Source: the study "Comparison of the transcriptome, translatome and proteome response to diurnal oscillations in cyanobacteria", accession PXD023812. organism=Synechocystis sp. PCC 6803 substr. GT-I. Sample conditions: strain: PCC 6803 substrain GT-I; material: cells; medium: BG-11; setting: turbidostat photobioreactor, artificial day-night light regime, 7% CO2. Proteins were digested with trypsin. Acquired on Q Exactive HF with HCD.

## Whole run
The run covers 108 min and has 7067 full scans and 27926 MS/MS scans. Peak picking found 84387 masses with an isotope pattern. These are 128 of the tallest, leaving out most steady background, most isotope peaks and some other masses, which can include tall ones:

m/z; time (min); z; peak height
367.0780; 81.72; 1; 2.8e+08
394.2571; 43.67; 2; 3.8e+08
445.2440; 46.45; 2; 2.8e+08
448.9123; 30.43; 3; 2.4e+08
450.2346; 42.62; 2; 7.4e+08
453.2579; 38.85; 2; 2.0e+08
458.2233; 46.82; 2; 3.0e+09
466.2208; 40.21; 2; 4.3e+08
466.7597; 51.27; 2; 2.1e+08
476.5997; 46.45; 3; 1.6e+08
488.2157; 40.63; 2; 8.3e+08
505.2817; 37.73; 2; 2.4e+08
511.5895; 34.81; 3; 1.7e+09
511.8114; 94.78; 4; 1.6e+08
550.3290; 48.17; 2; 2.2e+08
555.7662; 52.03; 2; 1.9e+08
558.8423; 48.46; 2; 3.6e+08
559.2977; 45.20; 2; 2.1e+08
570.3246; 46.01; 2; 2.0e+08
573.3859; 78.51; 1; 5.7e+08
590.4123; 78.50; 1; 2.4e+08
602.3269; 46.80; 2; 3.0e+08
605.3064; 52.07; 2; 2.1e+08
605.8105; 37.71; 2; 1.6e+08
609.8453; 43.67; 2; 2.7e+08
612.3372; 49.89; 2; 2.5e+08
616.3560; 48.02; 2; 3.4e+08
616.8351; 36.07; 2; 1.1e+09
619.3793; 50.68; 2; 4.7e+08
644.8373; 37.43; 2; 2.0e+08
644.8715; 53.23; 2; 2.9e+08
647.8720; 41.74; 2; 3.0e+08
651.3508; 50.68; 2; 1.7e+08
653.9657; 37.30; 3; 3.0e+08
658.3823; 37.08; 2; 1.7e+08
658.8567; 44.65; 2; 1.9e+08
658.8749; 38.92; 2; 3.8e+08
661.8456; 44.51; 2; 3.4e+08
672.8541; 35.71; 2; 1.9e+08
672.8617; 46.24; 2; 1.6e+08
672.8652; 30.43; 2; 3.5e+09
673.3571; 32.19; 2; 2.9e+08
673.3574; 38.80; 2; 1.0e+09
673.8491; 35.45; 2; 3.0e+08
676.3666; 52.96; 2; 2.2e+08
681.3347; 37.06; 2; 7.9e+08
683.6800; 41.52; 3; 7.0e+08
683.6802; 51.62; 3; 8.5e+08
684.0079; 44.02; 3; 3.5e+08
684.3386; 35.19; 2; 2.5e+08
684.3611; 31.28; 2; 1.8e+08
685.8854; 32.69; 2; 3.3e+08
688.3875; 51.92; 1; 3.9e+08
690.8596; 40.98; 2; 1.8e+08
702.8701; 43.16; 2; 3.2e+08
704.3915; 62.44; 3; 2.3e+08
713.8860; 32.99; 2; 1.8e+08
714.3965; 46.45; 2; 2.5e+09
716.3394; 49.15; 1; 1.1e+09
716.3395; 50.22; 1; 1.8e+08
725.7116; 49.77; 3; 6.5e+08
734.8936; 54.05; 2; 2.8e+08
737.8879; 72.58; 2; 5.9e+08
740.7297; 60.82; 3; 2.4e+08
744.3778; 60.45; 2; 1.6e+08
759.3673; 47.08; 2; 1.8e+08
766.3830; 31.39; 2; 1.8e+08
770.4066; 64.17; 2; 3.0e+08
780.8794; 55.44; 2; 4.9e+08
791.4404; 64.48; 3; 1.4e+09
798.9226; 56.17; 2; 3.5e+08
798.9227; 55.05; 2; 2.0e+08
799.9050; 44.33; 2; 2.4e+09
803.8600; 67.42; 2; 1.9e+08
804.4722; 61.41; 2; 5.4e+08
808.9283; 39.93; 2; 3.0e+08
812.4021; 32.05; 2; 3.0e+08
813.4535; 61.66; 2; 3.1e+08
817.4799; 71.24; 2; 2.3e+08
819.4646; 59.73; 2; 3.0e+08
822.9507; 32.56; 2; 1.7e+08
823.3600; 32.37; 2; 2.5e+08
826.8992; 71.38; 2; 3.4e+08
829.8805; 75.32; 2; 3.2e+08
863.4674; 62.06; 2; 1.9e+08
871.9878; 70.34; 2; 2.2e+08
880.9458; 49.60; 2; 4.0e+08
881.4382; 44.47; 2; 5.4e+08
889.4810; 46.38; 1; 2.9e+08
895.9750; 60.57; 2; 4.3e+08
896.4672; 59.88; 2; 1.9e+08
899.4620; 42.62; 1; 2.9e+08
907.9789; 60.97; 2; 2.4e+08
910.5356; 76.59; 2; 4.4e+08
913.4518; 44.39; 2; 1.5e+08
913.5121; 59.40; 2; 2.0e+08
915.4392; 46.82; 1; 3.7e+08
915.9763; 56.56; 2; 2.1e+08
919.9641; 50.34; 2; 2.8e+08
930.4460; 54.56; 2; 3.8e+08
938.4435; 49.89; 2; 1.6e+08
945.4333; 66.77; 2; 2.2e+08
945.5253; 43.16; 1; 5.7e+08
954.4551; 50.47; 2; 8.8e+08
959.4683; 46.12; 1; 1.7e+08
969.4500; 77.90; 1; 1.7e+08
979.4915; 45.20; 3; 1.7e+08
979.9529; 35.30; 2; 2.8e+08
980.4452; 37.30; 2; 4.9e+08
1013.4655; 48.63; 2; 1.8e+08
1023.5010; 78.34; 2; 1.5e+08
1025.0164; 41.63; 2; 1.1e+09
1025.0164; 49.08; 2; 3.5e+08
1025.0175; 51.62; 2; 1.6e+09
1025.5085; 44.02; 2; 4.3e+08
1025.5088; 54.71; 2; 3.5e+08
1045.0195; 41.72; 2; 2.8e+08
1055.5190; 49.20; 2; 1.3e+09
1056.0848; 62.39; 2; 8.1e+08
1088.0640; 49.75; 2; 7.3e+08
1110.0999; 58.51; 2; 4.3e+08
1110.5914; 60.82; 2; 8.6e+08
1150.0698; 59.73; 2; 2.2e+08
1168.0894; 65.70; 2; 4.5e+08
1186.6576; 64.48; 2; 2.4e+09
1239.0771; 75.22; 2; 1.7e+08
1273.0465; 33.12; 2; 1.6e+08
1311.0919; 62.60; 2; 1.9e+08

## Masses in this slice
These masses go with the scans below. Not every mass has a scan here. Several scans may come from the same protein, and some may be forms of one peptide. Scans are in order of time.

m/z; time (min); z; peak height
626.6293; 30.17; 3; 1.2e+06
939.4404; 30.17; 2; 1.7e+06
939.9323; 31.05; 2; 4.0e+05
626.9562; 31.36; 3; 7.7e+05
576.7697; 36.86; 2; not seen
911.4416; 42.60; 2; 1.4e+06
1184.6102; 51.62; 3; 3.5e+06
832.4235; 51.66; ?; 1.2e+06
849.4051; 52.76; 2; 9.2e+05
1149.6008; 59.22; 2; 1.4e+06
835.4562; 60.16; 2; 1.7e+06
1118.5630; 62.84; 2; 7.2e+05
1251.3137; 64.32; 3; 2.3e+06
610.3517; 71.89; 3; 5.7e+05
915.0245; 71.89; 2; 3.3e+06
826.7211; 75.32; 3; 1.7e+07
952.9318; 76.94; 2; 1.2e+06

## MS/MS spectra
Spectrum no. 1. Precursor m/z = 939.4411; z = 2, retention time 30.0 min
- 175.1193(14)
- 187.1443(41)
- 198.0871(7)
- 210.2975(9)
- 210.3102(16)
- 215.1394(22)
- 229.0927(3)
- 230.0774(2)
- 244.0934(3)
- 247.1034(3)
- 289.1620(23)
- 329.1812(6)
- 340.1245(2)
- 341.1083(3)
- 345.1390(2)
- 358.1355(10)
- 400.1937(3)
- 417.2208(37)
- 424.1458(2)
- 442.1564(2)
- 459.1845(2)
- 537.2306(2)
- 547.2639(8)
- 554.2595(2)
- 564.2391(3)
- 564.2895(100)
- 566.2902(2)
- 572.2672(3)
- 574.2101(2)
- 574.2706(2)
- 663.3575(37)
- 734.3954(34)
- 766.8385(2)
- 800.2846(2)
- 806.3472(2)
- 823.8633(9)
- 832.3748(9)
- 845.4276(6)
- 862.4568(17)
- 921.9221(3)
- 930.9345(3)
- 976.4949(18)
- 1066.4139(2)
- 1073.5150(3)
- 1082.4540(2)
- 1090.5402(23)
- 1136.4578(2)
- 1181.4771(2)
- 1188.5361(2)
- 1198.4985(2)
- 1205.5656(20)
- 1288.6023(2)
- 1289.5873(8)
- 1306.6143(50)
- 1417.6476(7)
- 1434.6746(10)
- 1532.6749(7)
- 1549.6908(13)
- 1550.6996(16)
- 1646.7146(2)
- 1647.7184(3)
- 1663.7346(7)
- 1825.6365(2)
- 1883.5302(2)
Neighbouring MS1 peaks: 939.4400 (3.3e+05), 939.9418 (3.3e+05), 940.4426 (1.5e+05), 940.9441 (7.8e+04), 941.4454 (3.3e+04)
Matches:
* TLNN[+0.9840]QTDNNQAVFQNR	0.98
Assignments:
175.1193 y1
187.1443 a2
215.1394 b2
229.0927 int. NN
230.0774 int. NN[+0.9840]
244.0934 int. N[+0.9840]Q
289.1620 y2
329.1812 b3
345.1390 int. N[+0.9840]QT
358.1355 int. NN[+0.9840]Q
400.1937 y3-NH3
417.2208 y3
459.1845 int. NN[+0.9840]QT
547.2639 y4-NH3
554.2595 b5-H2O
564.2895 y4
572.2672 b5
663.3575 y5
734.3954 y6
766.8385 y13-NH3^2
823.8633 y14-NH3^2
832.3748 y14^2
845.4276 y7-NH3
862.4568 y7
930.9345 p-NH3^2
976.4949 y8
1073.5150 y9-NH3
1090.5402 y9
1188.5361 y10-NH3
1198.4985 b11-NH3
1205.5656 y10
1288.6023 y11-H2O
1289.5873 y11-NH3
1306.6143 y11
1417.6476 y12-NH3
1434.6746 y12
1532.6749 y13-NH3
1549.6908 y13
1550.6996 y13 13C
1646.7146 y14-NH3
1647.7184 y14-NH3 13C
1663.7346 y14

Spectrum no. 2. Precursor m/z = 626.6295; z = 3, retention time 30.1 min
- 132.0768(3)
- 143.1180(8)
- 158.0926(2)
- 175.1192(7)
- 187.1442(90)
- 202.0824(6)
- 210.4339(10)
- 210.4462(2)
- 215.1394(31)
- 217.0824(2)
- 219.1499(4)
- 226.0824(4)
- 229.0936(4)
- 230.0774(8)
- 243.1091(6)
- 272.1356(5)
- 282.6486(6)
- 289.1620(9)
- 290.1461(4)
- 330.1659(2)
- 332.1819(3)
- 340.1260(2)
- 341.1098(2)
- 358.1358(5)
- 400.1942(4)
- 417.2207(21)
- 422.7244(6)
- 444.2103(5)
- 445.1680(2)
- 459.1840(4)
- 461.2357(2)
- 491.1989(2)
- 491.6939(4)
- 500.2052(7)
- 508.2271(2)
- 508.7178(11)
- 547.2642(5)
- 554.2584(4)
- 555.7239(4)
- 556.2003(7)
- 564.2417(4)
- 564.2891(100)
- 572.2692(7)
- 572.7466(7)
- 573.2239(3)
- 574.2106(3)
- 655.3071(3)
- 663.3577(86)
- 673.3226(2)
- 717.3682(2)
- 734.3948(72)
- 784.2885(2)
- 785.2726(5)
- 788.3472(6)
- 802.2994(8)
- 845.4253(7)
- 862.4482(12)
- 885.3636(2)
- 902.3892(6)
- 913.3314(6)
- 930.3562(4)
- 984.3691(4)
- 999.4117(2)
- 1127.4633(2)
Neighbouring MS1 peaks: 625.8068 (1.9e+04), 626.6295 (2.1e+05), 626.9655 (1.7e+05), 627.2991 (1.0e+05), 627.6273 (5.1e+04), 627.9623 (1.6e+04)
Same neutral mass as scan 1, at another charge and at about the same time. A modification may sit on another residue here, which would move the fragments between the two sites. Recurring here: scan 1's b5, y1, y2, y3, y4, y5, y6 and y7.
Matches:
* TLN[+0.9840]NQTDNNQAVFQNR	0.85
* TLNN[+0.9840]QTDNNQAVFQNR	0.10
Assignments for the first candidate:
158.0926 y1-NH3
175.1192 y1
187.1442 a2
202.0824 int. N[+0.9840]N-CO
215.1394 b2
217.0824 int. TD
229.0936 int. NN
230.0774 int. N[+0.9840]N
243.1091 int. NQ
272.1356 y2-NH3
282.6486 y4^2
289.1620 y2
330.1659 b3
332.1819 y5^2
358.1358 int. N[+0.9840]NQ
400.1942 y3-NH3
417.2207 y3
444.2103 b4
445.1680 int. TDNN
459.1840 int. N[+0.9840]NQT
547.2642 y4-NH3
554.2584 b5-H2O
564.2891 y4
572.2692 b5
655.3071 b6-H2O
663.3577 y5
673.3226 b6
717.3682 y6-NH3
734.3948 y6
788.3472 b7
845.4253 y7-NH3
862.4482 y7
885.3636 b8-NH3
902.3892 b8
999.4117 b9-NH3
1127.4633 b10-NH3

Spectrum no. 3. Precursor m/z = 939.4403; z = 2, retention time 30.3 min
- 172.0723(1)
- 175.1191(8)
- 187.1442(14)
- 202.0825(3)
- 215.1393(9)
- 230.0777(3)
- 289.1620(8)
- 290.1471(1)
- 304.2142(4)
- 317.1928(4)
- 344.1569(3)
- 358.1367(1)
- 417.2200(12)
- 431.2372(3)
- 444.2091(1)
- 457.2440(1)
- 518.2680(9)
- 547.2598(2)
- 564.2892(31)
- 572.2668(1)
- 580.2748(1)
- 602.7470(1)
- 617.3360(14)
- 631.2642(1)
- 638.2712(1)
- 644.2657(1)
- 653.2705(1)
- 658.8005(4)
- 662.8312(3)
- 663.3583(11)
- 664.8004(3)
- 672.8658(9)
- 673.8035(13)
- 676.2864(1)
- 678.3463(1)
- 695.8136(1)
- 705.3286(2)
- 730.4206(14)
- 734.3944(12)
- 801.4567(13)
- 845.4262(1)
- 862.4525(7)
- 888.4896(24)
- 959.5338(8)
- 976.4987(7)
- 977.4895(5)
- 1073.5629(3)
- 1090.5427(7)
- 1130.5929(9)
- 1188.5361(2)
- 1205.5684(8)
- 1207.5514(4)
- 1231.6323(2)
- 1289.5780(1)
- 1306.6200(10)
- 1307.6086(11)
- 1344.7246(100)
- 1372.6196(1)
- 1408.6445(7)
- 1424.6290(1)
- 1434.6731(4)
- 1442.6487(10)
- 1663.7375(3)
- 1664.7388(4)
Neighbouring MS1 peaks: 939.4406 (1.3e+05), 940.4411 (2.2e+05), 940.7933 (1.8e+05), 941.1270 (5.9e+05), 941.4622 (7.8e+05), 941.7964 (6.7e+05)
Same neutral mass as scan 2, in a different charge state and at about the same time. Recurring here: that scan's b5, y1, y2, y3, y4, y5, y6 and y7.
Matches:
* TLN[+0.9840]NQTDNNQAVFQNR	0.55
* TLNN[+0.9840]QTDNNQAVFQNR	0.45
Assignments for the first candidate:
175.1191 y1
187.1442 a2
215.1393 b2
289.1620 y2
344.1569 int. NQT
358.1367 int. N[+0.9840]NQ
417.2200 y3
444.2091 b4
547.2598 y4-NH3
564.2892 y4
572.2668 b5
663.3583 y5
734.3944 y6
845.4262 y7-NH3
862.4525 y7
976.4987 y8
1090.5427 y9
1188.5361 y10-NH3
1205.5684 y10
1289.5780 y11-NH3
1306.6200 y11
1434.6731 y12
1663.7375 y14
1664.7388 y14 13C

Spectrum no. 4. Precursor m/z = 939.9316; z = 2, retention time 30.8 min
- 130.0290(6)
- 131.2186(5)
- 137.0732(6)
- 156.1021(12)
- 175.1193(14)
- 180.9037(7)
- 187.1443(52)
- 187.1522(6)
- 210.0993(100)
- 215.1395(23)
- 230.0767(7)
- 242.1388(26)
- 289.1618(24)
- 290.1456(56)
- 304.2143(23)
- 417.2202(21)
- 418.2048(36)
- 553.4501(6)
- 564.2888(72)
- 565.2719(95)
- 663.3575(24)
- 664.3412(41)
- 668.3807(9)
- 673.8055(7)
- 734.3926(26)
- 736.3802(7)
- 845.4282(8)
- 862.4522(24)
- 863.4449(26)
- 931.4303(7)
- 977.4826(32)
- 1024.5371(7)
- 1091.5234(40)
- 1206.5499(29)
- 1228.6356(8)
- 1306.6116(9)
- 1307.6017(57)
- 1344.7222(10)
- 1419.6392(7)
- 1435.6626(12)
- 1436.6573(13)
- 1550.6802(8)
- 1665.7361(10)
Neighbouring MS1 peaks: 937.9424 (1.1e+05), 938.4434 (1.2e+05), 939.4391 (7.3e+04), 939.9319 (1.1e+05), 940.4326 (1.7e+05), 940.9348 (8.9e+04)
Relative to scan 1, this peptide measures about 0.98 Da heavier. Recurring here: that scan's b2, y1, y2, y3, y4, y5, y6 and y7. Shifted by that mass: that scan's y8 to 977.4826, y9 to 1091.5234, y10 to 1206.5499, y11 to 1307.6017, y12 to 1435.6626.
Matches:
* TLNN[+0.9840]QTDNN[+0.9840]QAVFQNR	0.70
* TLNNQ[+0.9840]TDNN[+0.9840]QAVFQNR	0.15
* TLN[+0.9840]NQTDNN[+0.9840]QAVFQNR	0.10
Assignments for the first candidate:
175.1193 y1
187.1443 a2
215.1395 b2
230.0767 int. NN[+0.9840]
289.1618 y2
417.2202 y3
564.2888 y4
663.3575 y5
734.3926 y6
845.4282 y7-NH3
862.4522 y7
977.4826 y8
1091.5234 y9
1206.5499 y10
1307.6017 y11
1435.6626 y12
1436.6573 y12 13C
1550.6802 y13

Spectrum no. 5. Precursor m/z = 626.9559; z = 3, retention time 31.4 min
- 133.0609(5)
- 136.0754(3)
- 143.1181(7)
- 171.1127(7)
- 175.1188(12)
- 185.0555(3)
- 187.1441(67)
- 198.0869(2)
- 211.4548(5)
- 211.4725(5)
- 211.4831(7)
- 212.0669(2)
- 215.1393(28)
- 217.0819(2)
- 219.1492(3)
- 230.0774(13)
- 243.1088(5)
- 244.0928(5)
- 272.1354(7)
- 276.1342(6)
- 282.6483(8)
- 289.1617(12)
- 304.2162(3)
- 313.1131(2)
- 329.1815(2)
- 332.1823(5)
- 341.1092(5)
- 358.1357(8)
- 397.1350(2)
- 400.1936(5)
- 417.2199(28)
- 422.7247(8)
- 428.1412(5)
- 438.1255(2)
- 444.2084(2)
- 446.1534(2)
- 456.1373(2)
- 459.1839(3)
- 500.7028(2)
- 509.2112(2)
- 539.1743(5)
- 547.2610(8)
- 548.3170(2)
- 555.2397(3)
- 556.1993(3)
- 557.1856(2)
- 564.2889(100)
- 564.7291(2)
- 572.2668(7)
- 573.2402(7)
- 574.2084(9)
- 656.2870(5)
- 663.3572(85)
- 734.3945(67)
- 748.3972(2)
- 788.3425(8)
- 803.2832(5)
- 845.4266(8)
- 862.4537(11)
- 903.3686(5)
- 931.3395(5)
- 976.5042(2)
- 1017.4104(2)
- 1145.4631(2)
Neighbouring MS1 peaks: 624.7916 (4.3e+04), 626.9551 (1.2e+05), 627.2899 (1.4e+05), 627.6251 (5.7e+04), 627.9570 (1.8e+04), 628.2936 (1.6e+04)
Compared with scan 1, the neutral mass is about 0.98 Da heavier. Recurring here: that scan's y1, y2, y3, y4, y5, y6, y7 and y8.
Matches:
* TLNN[+0.9840]QTDN[+0.9840]NQAVFQNR	0.80
* TLN[+0.9840]NQTDN[+0.9840]NQAVFQNR	0.10
Assignments for the first candidate:
143.1181 int. AV-CO
171.1127 int. AV
175.1188 y1
187.1441 a2
215.1393 b2
217.0819 int. TD
230.0774 int. NN[+0.9840]
243.1088 int. NQ
244.0928 int. N[+0.9840]Q
272.1354 y2-NH3
276.1342 int. FQ
282.6483 y4^2
289.1617 y2
329.1815 b3
332.1823 y5^2
358.1357 int. NN[+0.9840]Q
400.1936 y3-NH3
417.2199 y3
444.2084 b4
446.1534 int. TDN[+0.9840]N
459.1839 int. NN[+0.9840]QT
547.2610 y4-NH3
555.2397 b5-NH3
564.2889 y4
572.2668 b5
656.2870 b6-NH3
663.3572 y5
734.3945 y6
788.3425 b7
845.4266 y7-NH3
862.4537 y7
903.3686 b8
976.5042 y8
1017.4104 b9
1145.4631 b10

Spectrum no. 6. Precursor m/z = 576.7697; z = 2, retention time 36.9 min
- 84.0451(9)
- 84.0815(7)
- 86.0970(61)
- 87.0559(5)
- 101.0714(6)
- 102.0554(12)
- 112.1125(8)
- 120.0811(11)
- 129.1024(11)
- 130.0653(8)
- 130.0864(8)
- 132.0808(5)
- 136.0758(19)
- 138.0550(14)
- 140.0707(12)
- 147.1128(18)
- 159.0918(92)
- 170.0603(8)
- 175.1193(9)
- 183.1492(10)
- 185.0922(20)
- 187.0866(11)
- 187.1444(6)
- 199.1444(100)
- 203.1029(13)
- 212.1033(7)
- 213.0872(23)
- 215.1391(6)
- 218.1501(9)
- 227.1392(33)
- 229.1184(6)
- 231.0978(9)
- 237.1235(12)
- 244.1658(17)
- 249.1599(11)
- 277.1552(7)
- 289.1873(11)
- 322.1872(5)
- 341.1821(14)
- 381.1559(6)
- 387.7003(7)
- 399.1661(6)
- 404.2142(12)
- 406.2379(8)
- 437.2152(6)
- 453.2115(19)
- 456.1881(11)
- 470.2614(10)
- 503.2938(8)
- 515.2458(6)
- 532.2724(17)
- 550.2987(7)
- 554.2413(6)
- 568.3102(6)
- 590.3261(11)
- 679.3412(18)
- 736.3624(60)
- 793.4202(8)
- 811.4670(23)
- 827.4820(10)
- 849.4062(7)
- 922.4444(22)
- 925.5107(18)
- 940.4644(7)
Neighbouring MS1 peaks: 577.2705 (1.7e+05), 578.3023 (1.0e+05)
Matches:
* ETWGFQDAAK	0.99
Assignments:
84.0451 imm. E-H2O
84.0815 imm. K-NH3
101.0714 imm. Q
102.0554 a1
120.0811 imm. F
129.1024 y1-H2O
130.0864 y1-NH3
147.1128 y1
159.0918 imm. W
203.1029 a2
213.0872 b2-H2O
218.1501 y2
231.0978 b2
289.1873 y3
399.1661 b3-H2O
404.2142 y4
453.2115 y8-NH3^2
456.1881 b4-H2O
515.2458 y5-NH3
532.2724 y5
679.3412 y6
736.3624 y7
922.4444 y8

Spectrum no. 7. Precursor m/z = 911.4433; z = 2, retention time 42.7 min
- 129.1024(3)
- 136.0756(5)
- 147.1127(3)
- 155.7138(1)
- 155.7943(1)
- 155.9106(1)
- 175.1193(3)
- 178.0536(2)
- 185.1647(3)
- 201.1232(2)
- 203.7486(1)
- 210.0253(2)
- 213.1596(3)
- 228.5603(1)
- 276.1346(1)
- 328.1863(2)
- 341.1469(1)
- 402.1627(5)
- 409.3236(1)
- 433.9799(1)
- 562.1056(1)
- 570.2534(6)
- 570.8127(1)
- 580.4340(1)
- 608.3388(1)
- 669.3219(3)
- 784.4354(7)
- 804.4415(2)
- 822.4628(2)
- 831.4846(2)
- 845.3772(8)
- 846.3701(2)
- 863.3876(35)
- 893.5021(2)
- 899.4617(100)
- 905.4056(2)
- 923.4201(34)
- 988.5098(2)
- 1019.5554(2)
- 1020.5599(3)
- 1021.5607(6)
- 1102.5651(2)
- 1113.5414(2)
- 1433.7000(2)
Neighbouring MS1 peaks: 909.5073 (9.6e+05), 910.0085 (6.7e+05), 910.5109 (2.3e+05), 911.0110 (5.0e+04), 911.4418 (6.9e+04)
Matches: unassigned

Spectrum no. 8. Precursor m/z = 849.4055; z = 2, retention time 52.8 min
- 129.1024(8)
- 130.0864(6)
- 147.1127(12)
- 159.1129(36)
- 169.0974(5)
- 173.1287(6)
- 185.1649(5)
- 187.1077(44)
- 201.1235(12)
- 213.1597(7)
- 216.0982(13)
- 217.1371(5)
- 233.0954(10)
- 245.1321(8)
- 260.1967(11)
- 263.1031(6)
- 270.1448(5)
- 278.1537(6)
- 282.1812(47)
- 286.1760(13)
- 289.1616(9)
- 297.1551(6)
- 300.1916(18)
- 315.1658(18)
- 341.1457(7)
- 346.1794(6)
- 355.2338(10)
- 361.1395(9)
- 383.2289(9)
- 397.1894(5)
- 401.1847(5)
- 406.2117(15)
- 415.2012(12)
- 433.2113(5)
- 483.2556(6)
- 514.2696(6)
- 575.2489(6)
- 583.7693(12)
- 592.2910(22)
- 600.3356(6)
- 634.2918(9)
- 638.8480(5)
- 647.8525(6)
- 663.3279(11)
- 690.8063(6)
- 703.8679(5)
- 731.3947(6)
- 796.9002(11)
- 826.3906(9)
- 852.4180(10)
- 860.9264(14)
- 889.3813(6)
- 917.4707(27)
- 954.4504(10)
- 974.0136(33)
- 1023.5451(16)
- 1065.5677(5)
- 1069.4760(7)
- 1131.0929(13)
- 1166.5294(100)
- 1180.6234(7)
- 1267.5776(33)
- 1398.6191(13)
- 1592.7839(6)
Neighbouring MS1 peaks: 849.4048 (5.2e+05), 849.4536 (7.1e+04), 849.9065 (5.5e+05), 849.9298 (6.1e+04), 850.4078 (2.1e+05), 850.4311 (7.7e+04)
Matches:
* VSLMTPDQYAWGAMK	0.99
Assignments:
129.1024 y1-H2O
130.0864 y1-NH3
147.1127 y1
159.1129 a2
169.0974 b2-H2O
173.1287 int. SL-CO
187.1077 b2
201.1235 int. SL
217.1371 int. LM-CO
233.0954 int. MT
245.1321 int. LM
278.1537 y2
282.1812 b3-H2O
300.1916 b3
341.1457 int. PDQ
346.1794 int. LMT
406.2117 y4
433.2113 int. SLMT
514.2696 b5-H2O
575.2489 int. PDQYA
583.7693 y10^2
592.2910 y5
634.2918 y11^2
663.3279 y6
690.8063 y12-H2O^2
826.3906 y7
954.4504 y8
1069.4760 y9
1166.5294 y10
1267.5776 y11
1398.6191 y12

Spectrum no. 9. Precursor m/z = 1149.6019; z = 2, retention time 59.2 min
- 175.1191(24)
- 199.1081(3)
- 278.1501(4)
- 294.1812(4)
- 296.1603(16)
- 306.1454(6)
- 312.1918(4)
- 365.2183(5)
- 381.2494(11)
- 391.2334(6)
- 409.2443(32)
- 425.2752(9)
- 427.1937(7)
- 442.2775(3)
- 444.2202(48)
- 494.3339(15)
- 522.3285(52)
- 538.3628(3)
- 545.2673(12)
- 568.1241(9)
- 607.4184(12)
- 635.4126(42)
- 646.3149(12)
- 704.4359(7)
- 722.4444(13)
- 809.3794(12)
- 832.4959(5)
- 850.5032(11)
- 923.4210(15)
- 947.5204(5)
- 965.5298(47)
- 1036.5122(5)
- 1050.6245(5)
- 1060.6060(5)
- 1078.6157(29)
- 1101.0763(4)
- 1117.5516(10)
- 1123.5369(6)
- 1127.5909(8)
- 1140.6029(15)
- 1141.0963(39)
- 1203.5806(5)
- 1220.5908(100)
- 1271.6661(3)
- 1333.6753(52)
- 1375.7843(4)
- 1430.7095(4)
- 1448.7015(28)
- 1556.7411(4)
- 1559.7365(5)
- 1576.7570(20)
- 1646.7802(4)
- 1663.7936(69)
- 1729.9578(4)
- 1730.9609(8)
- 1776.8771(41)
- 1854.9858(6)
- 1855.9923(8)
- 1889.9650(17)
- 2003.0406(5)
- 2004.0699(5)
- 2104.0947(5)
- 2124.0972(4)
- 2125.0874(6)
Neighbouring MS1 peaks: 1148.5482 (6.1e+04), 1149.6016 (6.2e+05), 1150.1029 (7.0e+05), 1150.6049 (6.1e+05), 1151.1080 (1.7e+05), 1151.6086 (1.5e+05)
Matches:
* PPTLLLSQDLPSLNYTTPGDR	0.99
Assignments:
175.1191 y1
199.1081 int. PT
278.1501 b3-H2O
294.1812 int. PTL-H2O
296.1603 b3
312.1918 int. PTL
381.2494 a4
391.2334 b4-H2O
409.2443 b4
425.2752 int. PTLL
427.1937 y4-NH3
444.2202 y4
494.3339 a5
522.3285 b5
538.3628 int. PTLLL
545.2673 y5
607.4184 a6
635.4126 b6
646.3149 y6
704.4359 b7-H2O
722.4444 b7
809.3794 y7
832.4959 b8-H2O
850.5032 b8
923.4210 y8
947.5204 b9-H2O
965.5298 b9
1036.5122 y9
1050.6245 a10
1060.6060 b10-H2O
1078.6157 b10
1101.0763 y20^2
1123.5369 y10
1140.6029 p-H2O^2
1141.0963 p-NH3^2
1220.5908 y11
1333.6753 y12
1375.7843 b13
1448.7015 y13
1559.7365 y14-NH3
1576.7570 y14
1646.7802 y15-NH3
1663.7936 y15
1776.8771 y16
1854.9858 b17
1855.9923 b17 13C
1889.9650 y17
2003.0406 y18
2104.0947 y19
2124.0972 b20
2125.0874 b20 13C

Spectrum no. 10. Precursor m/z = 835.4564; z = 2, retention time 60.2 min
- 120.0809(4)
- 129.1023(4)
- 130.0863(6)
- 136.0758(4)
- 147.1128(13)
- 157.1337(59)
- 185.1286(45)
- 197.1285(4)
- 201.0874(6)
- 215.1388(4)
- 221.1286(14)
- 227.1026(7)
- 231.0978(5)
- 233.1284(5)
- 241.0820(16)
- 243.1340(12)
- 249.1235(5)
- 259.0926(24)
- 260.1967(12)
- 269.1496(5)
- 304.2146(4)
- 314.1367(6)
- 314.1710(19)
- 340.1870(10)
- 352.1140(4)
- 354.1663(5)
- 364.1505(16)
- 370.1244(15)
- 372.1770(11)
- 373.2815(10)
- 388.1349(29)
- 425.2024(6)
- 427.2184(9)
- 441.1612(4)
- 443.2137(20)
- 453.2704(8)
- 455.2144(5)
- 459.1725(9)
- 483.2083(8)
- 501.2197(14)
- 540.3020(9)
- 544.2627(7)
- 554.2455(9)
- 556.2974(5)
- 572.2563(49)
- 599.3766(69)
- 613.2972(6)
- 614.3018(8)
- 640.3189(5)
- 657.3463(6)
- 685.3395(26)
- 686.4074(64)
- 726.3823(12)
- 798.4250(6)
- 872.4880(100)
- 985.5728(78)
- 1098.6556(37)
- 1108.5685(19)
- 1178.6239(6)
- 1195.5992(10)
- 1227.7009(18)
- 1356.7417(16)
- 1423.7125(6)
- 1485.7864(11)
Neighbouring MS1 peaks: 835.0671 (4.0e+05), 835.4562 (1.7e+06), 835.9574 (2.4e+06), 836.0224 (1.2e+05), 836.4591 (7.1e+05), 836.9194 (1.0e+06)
Matches:
* AIEEEIIWSPELLK	0.99
Assignments:
129.1023 y1-H2O
130.0863 y1-NH3
147.1128 y1
157.1337 a2
185.1286 b2
215.1388 int. IE-CO
227.1026 int. PE
231.0978 int. EE-CO
241.0820 int. EE-H2O
243.1340 int. IE
259.0926 int. EE
260.1967 y2
314.1367 int. SPE
314.1710 b3
340.1870 int. PEL
354.1663 int. IEE-H2O
370.1244 int. EEE-H2O
372.1770 int. IEE
373.2815 y3
388.1349 int. EEE
425.2024 b4-H2O
427.2184 int. SPEL
443.2137 b4
453.2704 int. PELL
501.2197 int. IEEE
544.2627 a5
554.2455 b5-H2O
572.2563 b5
599.3766 y5
657.3463 a6
685.3395 b6
686.4074 y6
798.4250 b7
872.4880 y7
985.5728 y8
1098.6556 y9
1227.7009 y10
1356.7417 y11
1485.7864 y12

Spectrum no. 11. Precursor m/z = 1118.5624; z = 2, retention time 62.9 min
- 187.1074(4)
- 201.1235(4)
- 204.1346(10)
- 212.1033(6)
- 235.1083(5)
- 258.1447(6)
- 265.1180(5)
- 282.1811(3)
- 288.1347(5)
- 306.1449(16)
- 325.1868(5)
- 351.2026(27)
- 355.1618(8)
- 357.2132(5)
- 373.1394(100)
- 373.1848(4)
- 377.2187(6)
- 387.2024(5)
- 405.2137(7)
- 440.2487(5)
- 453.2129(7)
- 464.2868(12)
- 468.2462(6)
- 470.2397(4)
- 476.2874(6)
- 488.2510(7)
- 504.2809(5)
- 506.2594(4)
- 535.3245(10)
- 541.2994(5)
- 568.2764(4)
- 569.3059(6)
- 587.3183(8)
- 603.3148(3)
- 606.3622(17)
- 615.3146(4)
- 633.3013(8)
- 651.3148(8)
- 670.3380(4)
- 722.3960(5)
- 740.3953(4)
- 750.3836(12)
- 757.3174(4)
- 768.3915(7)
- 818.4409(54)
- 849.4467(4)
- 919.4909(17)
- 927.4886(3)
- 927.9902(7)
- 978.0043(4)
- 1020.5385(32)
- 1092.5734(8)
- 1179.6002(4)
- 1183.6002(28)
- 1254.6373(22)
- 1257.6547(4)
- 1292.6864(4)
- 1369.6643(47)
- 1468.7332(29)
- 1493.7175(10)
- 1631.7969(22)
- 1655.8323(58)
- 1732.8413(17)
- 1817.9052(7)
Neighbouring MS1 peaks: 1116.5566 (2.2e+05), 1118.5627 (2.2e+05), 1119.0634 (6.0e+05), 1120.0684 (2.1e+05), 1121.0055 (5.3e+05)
Matches:
* VSLGFTYVN[+0.9840]AYTTPDAAIFGK	0.99
Assignments:
187.1074 b2
201.1235 int. SL
204.1346 y2
235.1083 int. AY
258.1447 int. SLG
265.1180 int. TY
282.1811 b3-H2O
288.1347 int. GFT-H2O
306.1449 int. GFT
351.2026 y3
355.1618 int. PDAA
357.2132 b4
405.2137 int. SLGF
464.2868 y4
468.2462 int. PDAAI
476.2874 a5
504.2809 b5
535.3245 y5
587.3183 b6-H2O
606.3622 y6
615.3146 int. PDAAIF
740.3953 a7
750.3836 b7-H2O
768.3915 b7
818.4409 y8
849.4467 b8-H2O
919.4909 y9
1020.5385 y10
1183.6002 y11
1254.6373 y12
1369.6643 y13
1468.7332 y14
1631.7969 y15
1732.8413 y16

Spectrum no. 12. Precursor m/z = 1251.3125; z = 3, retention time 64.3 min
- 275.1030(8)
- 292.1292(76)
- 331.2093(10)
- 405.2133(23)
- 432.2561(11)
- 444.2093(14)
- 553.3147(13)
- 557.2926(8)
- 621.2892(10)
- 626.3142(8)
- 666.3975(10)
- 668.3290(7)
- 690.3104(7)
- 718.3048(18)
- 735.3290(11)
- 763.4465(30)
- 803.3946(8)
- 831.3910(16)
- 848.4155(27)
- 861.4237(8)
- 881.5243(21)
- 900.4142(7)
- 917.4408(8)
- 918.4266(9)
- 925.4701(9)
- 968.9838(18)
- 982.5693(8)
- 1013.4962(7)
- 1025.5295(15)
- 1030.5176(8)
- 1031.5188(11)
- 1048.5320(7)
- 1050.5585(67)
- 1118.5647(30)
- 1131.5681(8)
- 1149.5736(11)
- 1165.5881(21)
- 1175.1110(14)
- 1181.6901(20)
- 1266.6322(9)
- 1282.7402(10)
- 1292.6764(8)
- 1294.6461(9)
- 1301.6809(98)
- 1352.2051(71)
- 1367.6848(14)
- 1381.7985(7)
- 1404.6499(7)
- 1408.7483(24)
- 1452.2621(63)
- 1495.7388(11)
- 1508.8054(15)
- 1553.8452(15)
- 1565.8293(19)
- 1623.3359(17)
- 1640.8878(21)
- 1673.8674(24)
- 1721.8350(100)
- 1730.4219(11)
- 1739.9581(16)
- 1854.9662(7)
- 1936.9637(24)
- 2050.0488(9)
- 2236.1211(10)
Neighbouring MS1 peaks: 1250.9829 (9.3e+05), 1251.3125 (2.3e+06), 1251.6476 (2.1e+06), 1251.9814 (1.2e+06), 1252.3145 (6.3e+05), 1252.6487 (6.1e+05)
Matches:
* YQLTDNLSITPGVIWISKPEQTTN[+0.9840]ATDAFIGTVR picked at isotope +1	0.90
Assignments:
275.1030 b2-NH3
292.1292 b2
405.2133 b3
432.2561 y4
444.2093 int. LTDN
553.3147 int. PGVIW
621.2892 b5
666.3975 int. PGVIWI
718.3048 b6-NH3
735.3290 b6
763.4465 y7
831.3910 b7-NH3
848.4155 b7
861.4237 y16^2
917.4408 b8-H2O
918.4266 b8-NH3
925.4701 y17^2
968.9838 y18^2
1025.5295 y19^2
1030.5176 b9-H2O
1031.5188 b9-H2O 13C
1048.5320 b9
1050.5585 y10
1118.5647 y20^2
1131.5681 b10-H2O
1149.5736 b10
1165.5881 y11
1175.1110 y21^2
1266.6322 y12
1292.6764 y24-H2O^2
1301.6809 y24^2
1352.2051 y25^2
1367.6848 y13
1408.7483 y26^2
1452.2621 y27^2
1495.7388 y14
1508.8054 y28^2
1565.8293 y29^2
1623.3359 y30^2
1673.8674 y31^2
1721.8350 y16
1936.9637 y18
2050.0488 y19
2236.1211 y20

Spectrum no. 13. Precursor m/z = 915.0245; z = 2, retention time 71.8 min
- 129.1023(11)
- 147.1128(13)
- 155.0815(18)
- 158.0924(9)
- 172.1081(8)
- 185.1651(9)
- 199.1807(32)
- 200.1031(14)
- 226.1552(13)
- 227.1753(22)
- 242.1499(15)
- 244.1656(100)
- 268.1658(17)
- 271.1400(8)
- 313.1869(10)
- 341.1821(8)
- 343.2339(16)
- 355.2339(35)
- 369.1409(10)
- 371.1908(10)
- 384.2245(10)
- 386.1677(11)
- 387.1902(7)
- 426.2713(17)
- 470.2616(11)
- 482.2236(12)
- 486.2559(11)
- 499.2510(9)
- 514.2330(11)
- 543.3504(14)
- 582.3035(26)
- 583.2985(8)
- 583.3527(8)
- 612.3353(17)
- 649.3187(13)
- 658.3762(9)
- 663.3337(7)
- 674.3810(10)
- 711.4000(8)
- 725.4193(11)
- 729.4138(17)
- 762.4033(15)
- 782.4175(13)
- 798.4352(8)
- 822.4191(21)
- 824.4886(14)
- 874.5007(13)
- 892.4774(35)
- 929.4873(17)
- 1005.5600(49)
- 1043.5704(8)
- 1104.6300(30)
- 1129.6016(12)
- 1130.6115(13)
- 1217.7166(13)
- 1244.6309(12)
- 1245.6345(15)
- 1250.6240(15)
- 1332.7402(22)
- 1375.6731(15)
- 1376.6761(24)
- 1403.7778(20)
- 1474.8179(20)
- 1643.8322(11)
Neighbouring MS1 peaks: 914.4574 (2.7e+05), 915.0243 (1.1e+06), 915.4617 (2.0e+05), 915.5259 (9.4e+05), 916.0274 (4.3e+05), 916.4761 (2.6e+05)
Matches:
* LLQAADLVLYADSLVPK	0.99
Assignments:
129.1023 y1-H2O
147.1128 y1
172.1081 int. QA-CO
199.1807 a2
200.1031 int. QA
226.1552 y2-H2O
227.1753 b2
242.1499 int. LQ
244.1656 y2
271.1400 int. QAA
313.1869 int. LQA
343.2339 y3
355.2339 b3
371.1908 int. AADL
384.2245 int. LQAA
386.1677 int. QAAD
387.1902 int. ADSL
426.2713 b4
543.3504 y5
612.3353 b6
658.3762 y6
711.4000 y7-H2O
725.4193 b7
729.4138 y7
824.4886 b8
892.4774 y8
1005.5600 y9
1104.6300 y10
1217.7166 y11
1332.7402 y12
1403.7778 y13
1474.8179 y14
Likely also present: NAPGIMDSLFSLPFYR (2+, m/z 914.46): y4 582.3035, y6 782.4175, y7 929.4873, y9 1129.6016, y10 1244.6309, y11 1375.6731

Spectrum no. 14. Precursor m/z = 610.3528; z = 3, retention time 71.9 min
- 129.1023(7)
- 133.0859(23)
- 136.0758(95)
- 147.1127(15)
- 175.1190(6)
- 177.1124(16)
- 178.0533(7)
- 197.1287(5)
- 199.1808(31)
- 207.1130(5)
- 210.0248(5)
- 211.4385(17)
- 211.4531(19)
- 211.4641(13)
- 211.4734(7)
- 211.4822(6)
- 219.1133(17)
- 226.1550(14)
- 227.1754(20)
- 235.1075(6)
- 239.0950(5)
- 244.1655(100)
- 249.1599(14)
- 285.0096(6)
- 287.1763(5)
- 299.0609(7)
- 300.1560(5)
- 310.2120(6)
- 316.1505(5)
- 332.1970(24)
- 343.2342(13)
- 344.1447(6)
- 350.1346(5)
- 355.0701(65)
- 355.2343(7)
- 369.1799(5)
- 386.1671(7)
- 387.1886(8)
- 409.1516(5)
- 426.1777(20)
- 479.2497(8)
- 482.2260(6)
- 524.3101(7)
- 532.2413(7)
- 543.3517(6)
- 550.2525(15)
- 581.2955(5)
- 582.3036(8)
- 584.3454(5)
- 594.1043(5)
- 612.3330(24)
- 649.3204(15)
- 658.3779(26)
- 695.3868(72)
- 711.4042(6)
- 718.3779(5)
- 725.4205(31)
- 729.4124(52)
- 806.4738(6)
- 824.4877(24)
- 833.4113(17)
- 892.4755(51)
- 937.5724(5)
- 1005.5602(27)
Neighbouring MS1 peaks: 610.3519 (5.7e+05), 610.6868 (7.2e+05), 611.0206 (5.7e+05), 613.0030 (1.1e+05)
The same neutral mass as scan 13, in a different charge state and at about the same time. Shared peaks include that scan's y1, y2, y3, y5, y6, y7, y8 and y9.
Matches:
* LLQAADLVLYADSLVPK	0.99
Assignments:
129.1023 y1-H2O
136.0758 imm. Y
147.1127 y1
197.1287 int. VP
199.1808 a2
207.1130 int. YA-CO
226.1550 y2-H2O
227.1754 b2
235.1075 int. YA
244.1655 y2
300.1560 int. ADL
310.2120 int. LVP
316.1505 int. DSL
343.2342 y3
350.1346 int. YAD
355.2343 b3
386.1671 int. QAAD
387.1886 int. ADSL
543.3517 y5
612.3330 b6
658.3779 y6
711.4042 y7-H2O
725.4205 b7
729.4124 y7
806.4738 b8-H2O
824.4877 b8
892.4755 y8
937.5724 b9
1005.5602 y9

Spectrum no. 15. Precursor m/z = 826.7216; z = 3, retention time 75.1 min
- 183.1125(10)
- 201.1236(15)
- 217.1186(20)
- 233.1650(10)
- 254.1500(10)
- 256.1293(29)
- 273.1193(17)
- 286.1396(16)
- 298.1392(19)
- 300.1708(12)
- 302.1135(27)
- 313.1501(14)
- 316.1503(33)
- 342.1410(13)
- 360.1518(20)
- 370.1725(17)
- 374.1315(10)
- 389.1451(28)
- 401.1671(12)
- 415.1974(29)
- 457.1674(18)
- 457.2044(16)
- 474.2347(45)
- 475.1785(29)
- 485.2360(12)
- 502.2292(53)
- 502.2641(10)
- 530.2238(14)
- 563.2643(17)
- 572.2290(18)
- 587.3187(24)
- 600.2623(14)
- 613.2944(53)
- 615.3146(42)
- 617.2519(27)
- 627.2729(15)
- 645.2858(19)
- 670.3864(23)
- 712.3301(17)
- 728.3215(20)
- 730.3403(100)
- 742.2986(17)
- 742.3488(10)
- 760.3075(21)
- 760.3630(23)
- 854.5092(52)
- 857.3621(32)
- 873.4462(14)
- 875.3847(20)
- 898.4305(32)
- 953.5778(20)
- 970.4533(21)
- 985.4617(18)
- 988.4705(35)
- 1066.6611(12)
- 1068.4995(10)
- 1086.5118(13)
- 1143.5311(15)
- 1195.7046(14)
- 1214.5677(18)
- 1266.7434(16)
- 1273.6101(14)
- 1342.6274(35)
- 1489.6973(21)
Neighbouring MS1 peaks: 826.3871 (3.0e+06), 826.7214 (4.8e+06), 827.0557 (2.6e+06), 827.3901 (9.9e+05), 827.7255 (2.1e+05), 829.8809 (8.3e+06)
Matches: no peptide assigned

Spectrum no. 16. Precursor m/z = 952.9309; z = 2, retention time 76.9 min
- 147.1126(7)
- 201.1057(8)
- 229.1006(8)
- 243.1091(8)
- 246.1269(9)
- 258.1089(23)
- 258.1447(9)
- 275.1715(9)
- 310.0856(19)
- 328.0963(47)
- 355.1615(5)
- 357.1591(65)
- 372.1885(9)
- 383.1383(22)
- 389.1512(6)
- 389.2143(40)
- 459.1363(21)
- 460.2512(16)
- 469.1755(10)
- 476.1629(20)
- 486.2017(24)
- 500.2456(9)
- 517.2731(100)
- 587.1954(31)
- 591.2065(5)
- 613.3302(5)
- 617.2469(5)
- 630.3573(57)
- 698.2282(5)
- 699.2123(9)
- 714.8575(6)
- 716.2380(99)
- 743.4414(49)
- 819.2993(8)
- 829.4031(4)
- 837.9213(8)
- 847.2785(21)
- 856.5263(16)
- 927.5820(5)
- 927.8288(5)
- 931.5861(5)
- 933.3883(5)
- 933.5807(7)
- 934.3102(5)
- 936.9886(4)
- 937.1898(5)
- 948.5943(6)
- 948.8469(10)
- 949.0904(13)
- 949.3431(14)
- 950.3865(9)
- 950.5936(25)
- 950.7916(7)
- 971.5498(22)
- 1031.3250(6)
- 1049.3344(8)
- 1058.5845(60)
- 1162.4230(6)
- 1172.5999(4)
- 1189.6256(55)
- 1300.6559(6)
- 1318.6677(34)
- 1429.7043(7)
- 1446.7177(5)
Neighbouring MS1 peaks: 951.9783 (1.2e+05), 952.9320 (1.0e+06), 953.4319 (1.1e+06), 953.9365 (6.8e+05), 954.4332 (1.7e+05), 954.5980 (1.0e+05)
Matches:
* C[+39.9949]SPMQEMSDILLGANQK	0.75
Assignments:
147.1126 y1
201.1057 int. PM-CO
229.1006 int. PM
243.1091 int. NQ
258.1089 int. QE
258.1447 y2-NH3
275.1715 y2
310.0856 b3-H2O
328.0963 b3
357.1591 int. PMQ
372.1885 y3-NH3
389.1512 int. MQE
389.2143 y3
459.1363 b4
460.2512 y4
486.2017 int. PMQE
500.2456 y5-NH3
517.2731 y5
587.1954 b5
613.3302 y6-NH3
617.2469 int. PMQEM
630.3573 y6
698.2282 b6-H2O
699.2123 b6-NH3
714.8575 y13-H2O^2
716.2380 b6
743.4414 y7
829.4031 y15-NH3^2
837.9213 y15^2
847.2785 b7
856.5263 y8
934.3102 b8
971.5498 y9
1031.3250 b9-H2O
1049.3344 b9
1058.5845 y10
1162.4230 b10
1172.5999 y11-NH3
1189.6256 y11
1300.6559 y12-H2O
1318.6677 y12
1429.7043 y13-NH3
1446.7177 y13

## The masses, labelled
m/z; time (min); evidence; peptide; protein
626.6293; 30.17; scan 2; TLN[+0.9840]NQTDNNQAVFQNR (site uncertain); Slr1841 protein (P73409)
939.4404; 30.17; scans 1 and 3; TLNN[+0.9840]QTDNNQAVFQNR; Slr1841 protein (P73409)
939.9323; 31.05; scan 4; TLNN[+0.9840]QTDNN[+0.9840]QAVFQNR (site uncertain); Slr1841 protein (P73409)
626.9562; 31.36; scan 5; TLNN[+0.9840]QTDN[+0.9840]NQAVFQNR (site uncertain); Slr1841 protein (P73409)
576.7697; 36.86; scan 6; ETWGFQDAAK; Slr2000 protein (P73831)
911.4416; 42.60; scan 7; unknown; -
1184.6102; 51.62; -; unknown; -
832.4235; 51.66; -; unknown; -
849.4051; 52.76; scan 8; VSLMTPDQYAWGAMK; Sll1273 protein (P73541)
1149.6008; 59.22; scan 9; PPTLLLSQDLPSLNYTTPGDR; slr1322
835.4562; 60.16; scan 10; AIEEEIIWSPELLK; Sll1273 protein (P73541)
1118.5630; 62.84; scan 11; VSLGFTYVN[+0.9840]AYTTPDAAIFGK; Slr1841 protein (P73409)
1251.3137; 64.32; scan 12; YQLTDNLSITPGVIWISKPEQTTN[+0.9840]ATDAFIGTVR picked at isotope +1; Slr1841 protein (P73409)
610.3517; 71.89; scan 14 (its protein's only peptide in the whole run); LLQAADLVLYADSLVPK; cbiF (rests on one peptide)
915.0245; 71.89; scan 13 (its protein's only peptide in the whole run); LLQAADLVLYADSLVPK; cbiF (rests on one peptide)
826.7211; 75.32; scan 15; unknown; -
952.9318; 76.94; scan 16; C[+39.9949]SPMQEMSDILLGANQK (uncertain); slr1322, if the peptide is right

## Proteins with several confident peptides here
- Scans 1, 2, 3, 4, 5, 11 and 12: 3 peptides of Slr1841 protein (slr1841, P73409). These scans cover residues 189-204, 417-437 and 592-625 of its 630 residues.
- Scans 8 and 10: 2 peptides of Sll1273 protein (sll1273, P73541). These scans cover residues 76-90 and 275-288 of its 474 residues.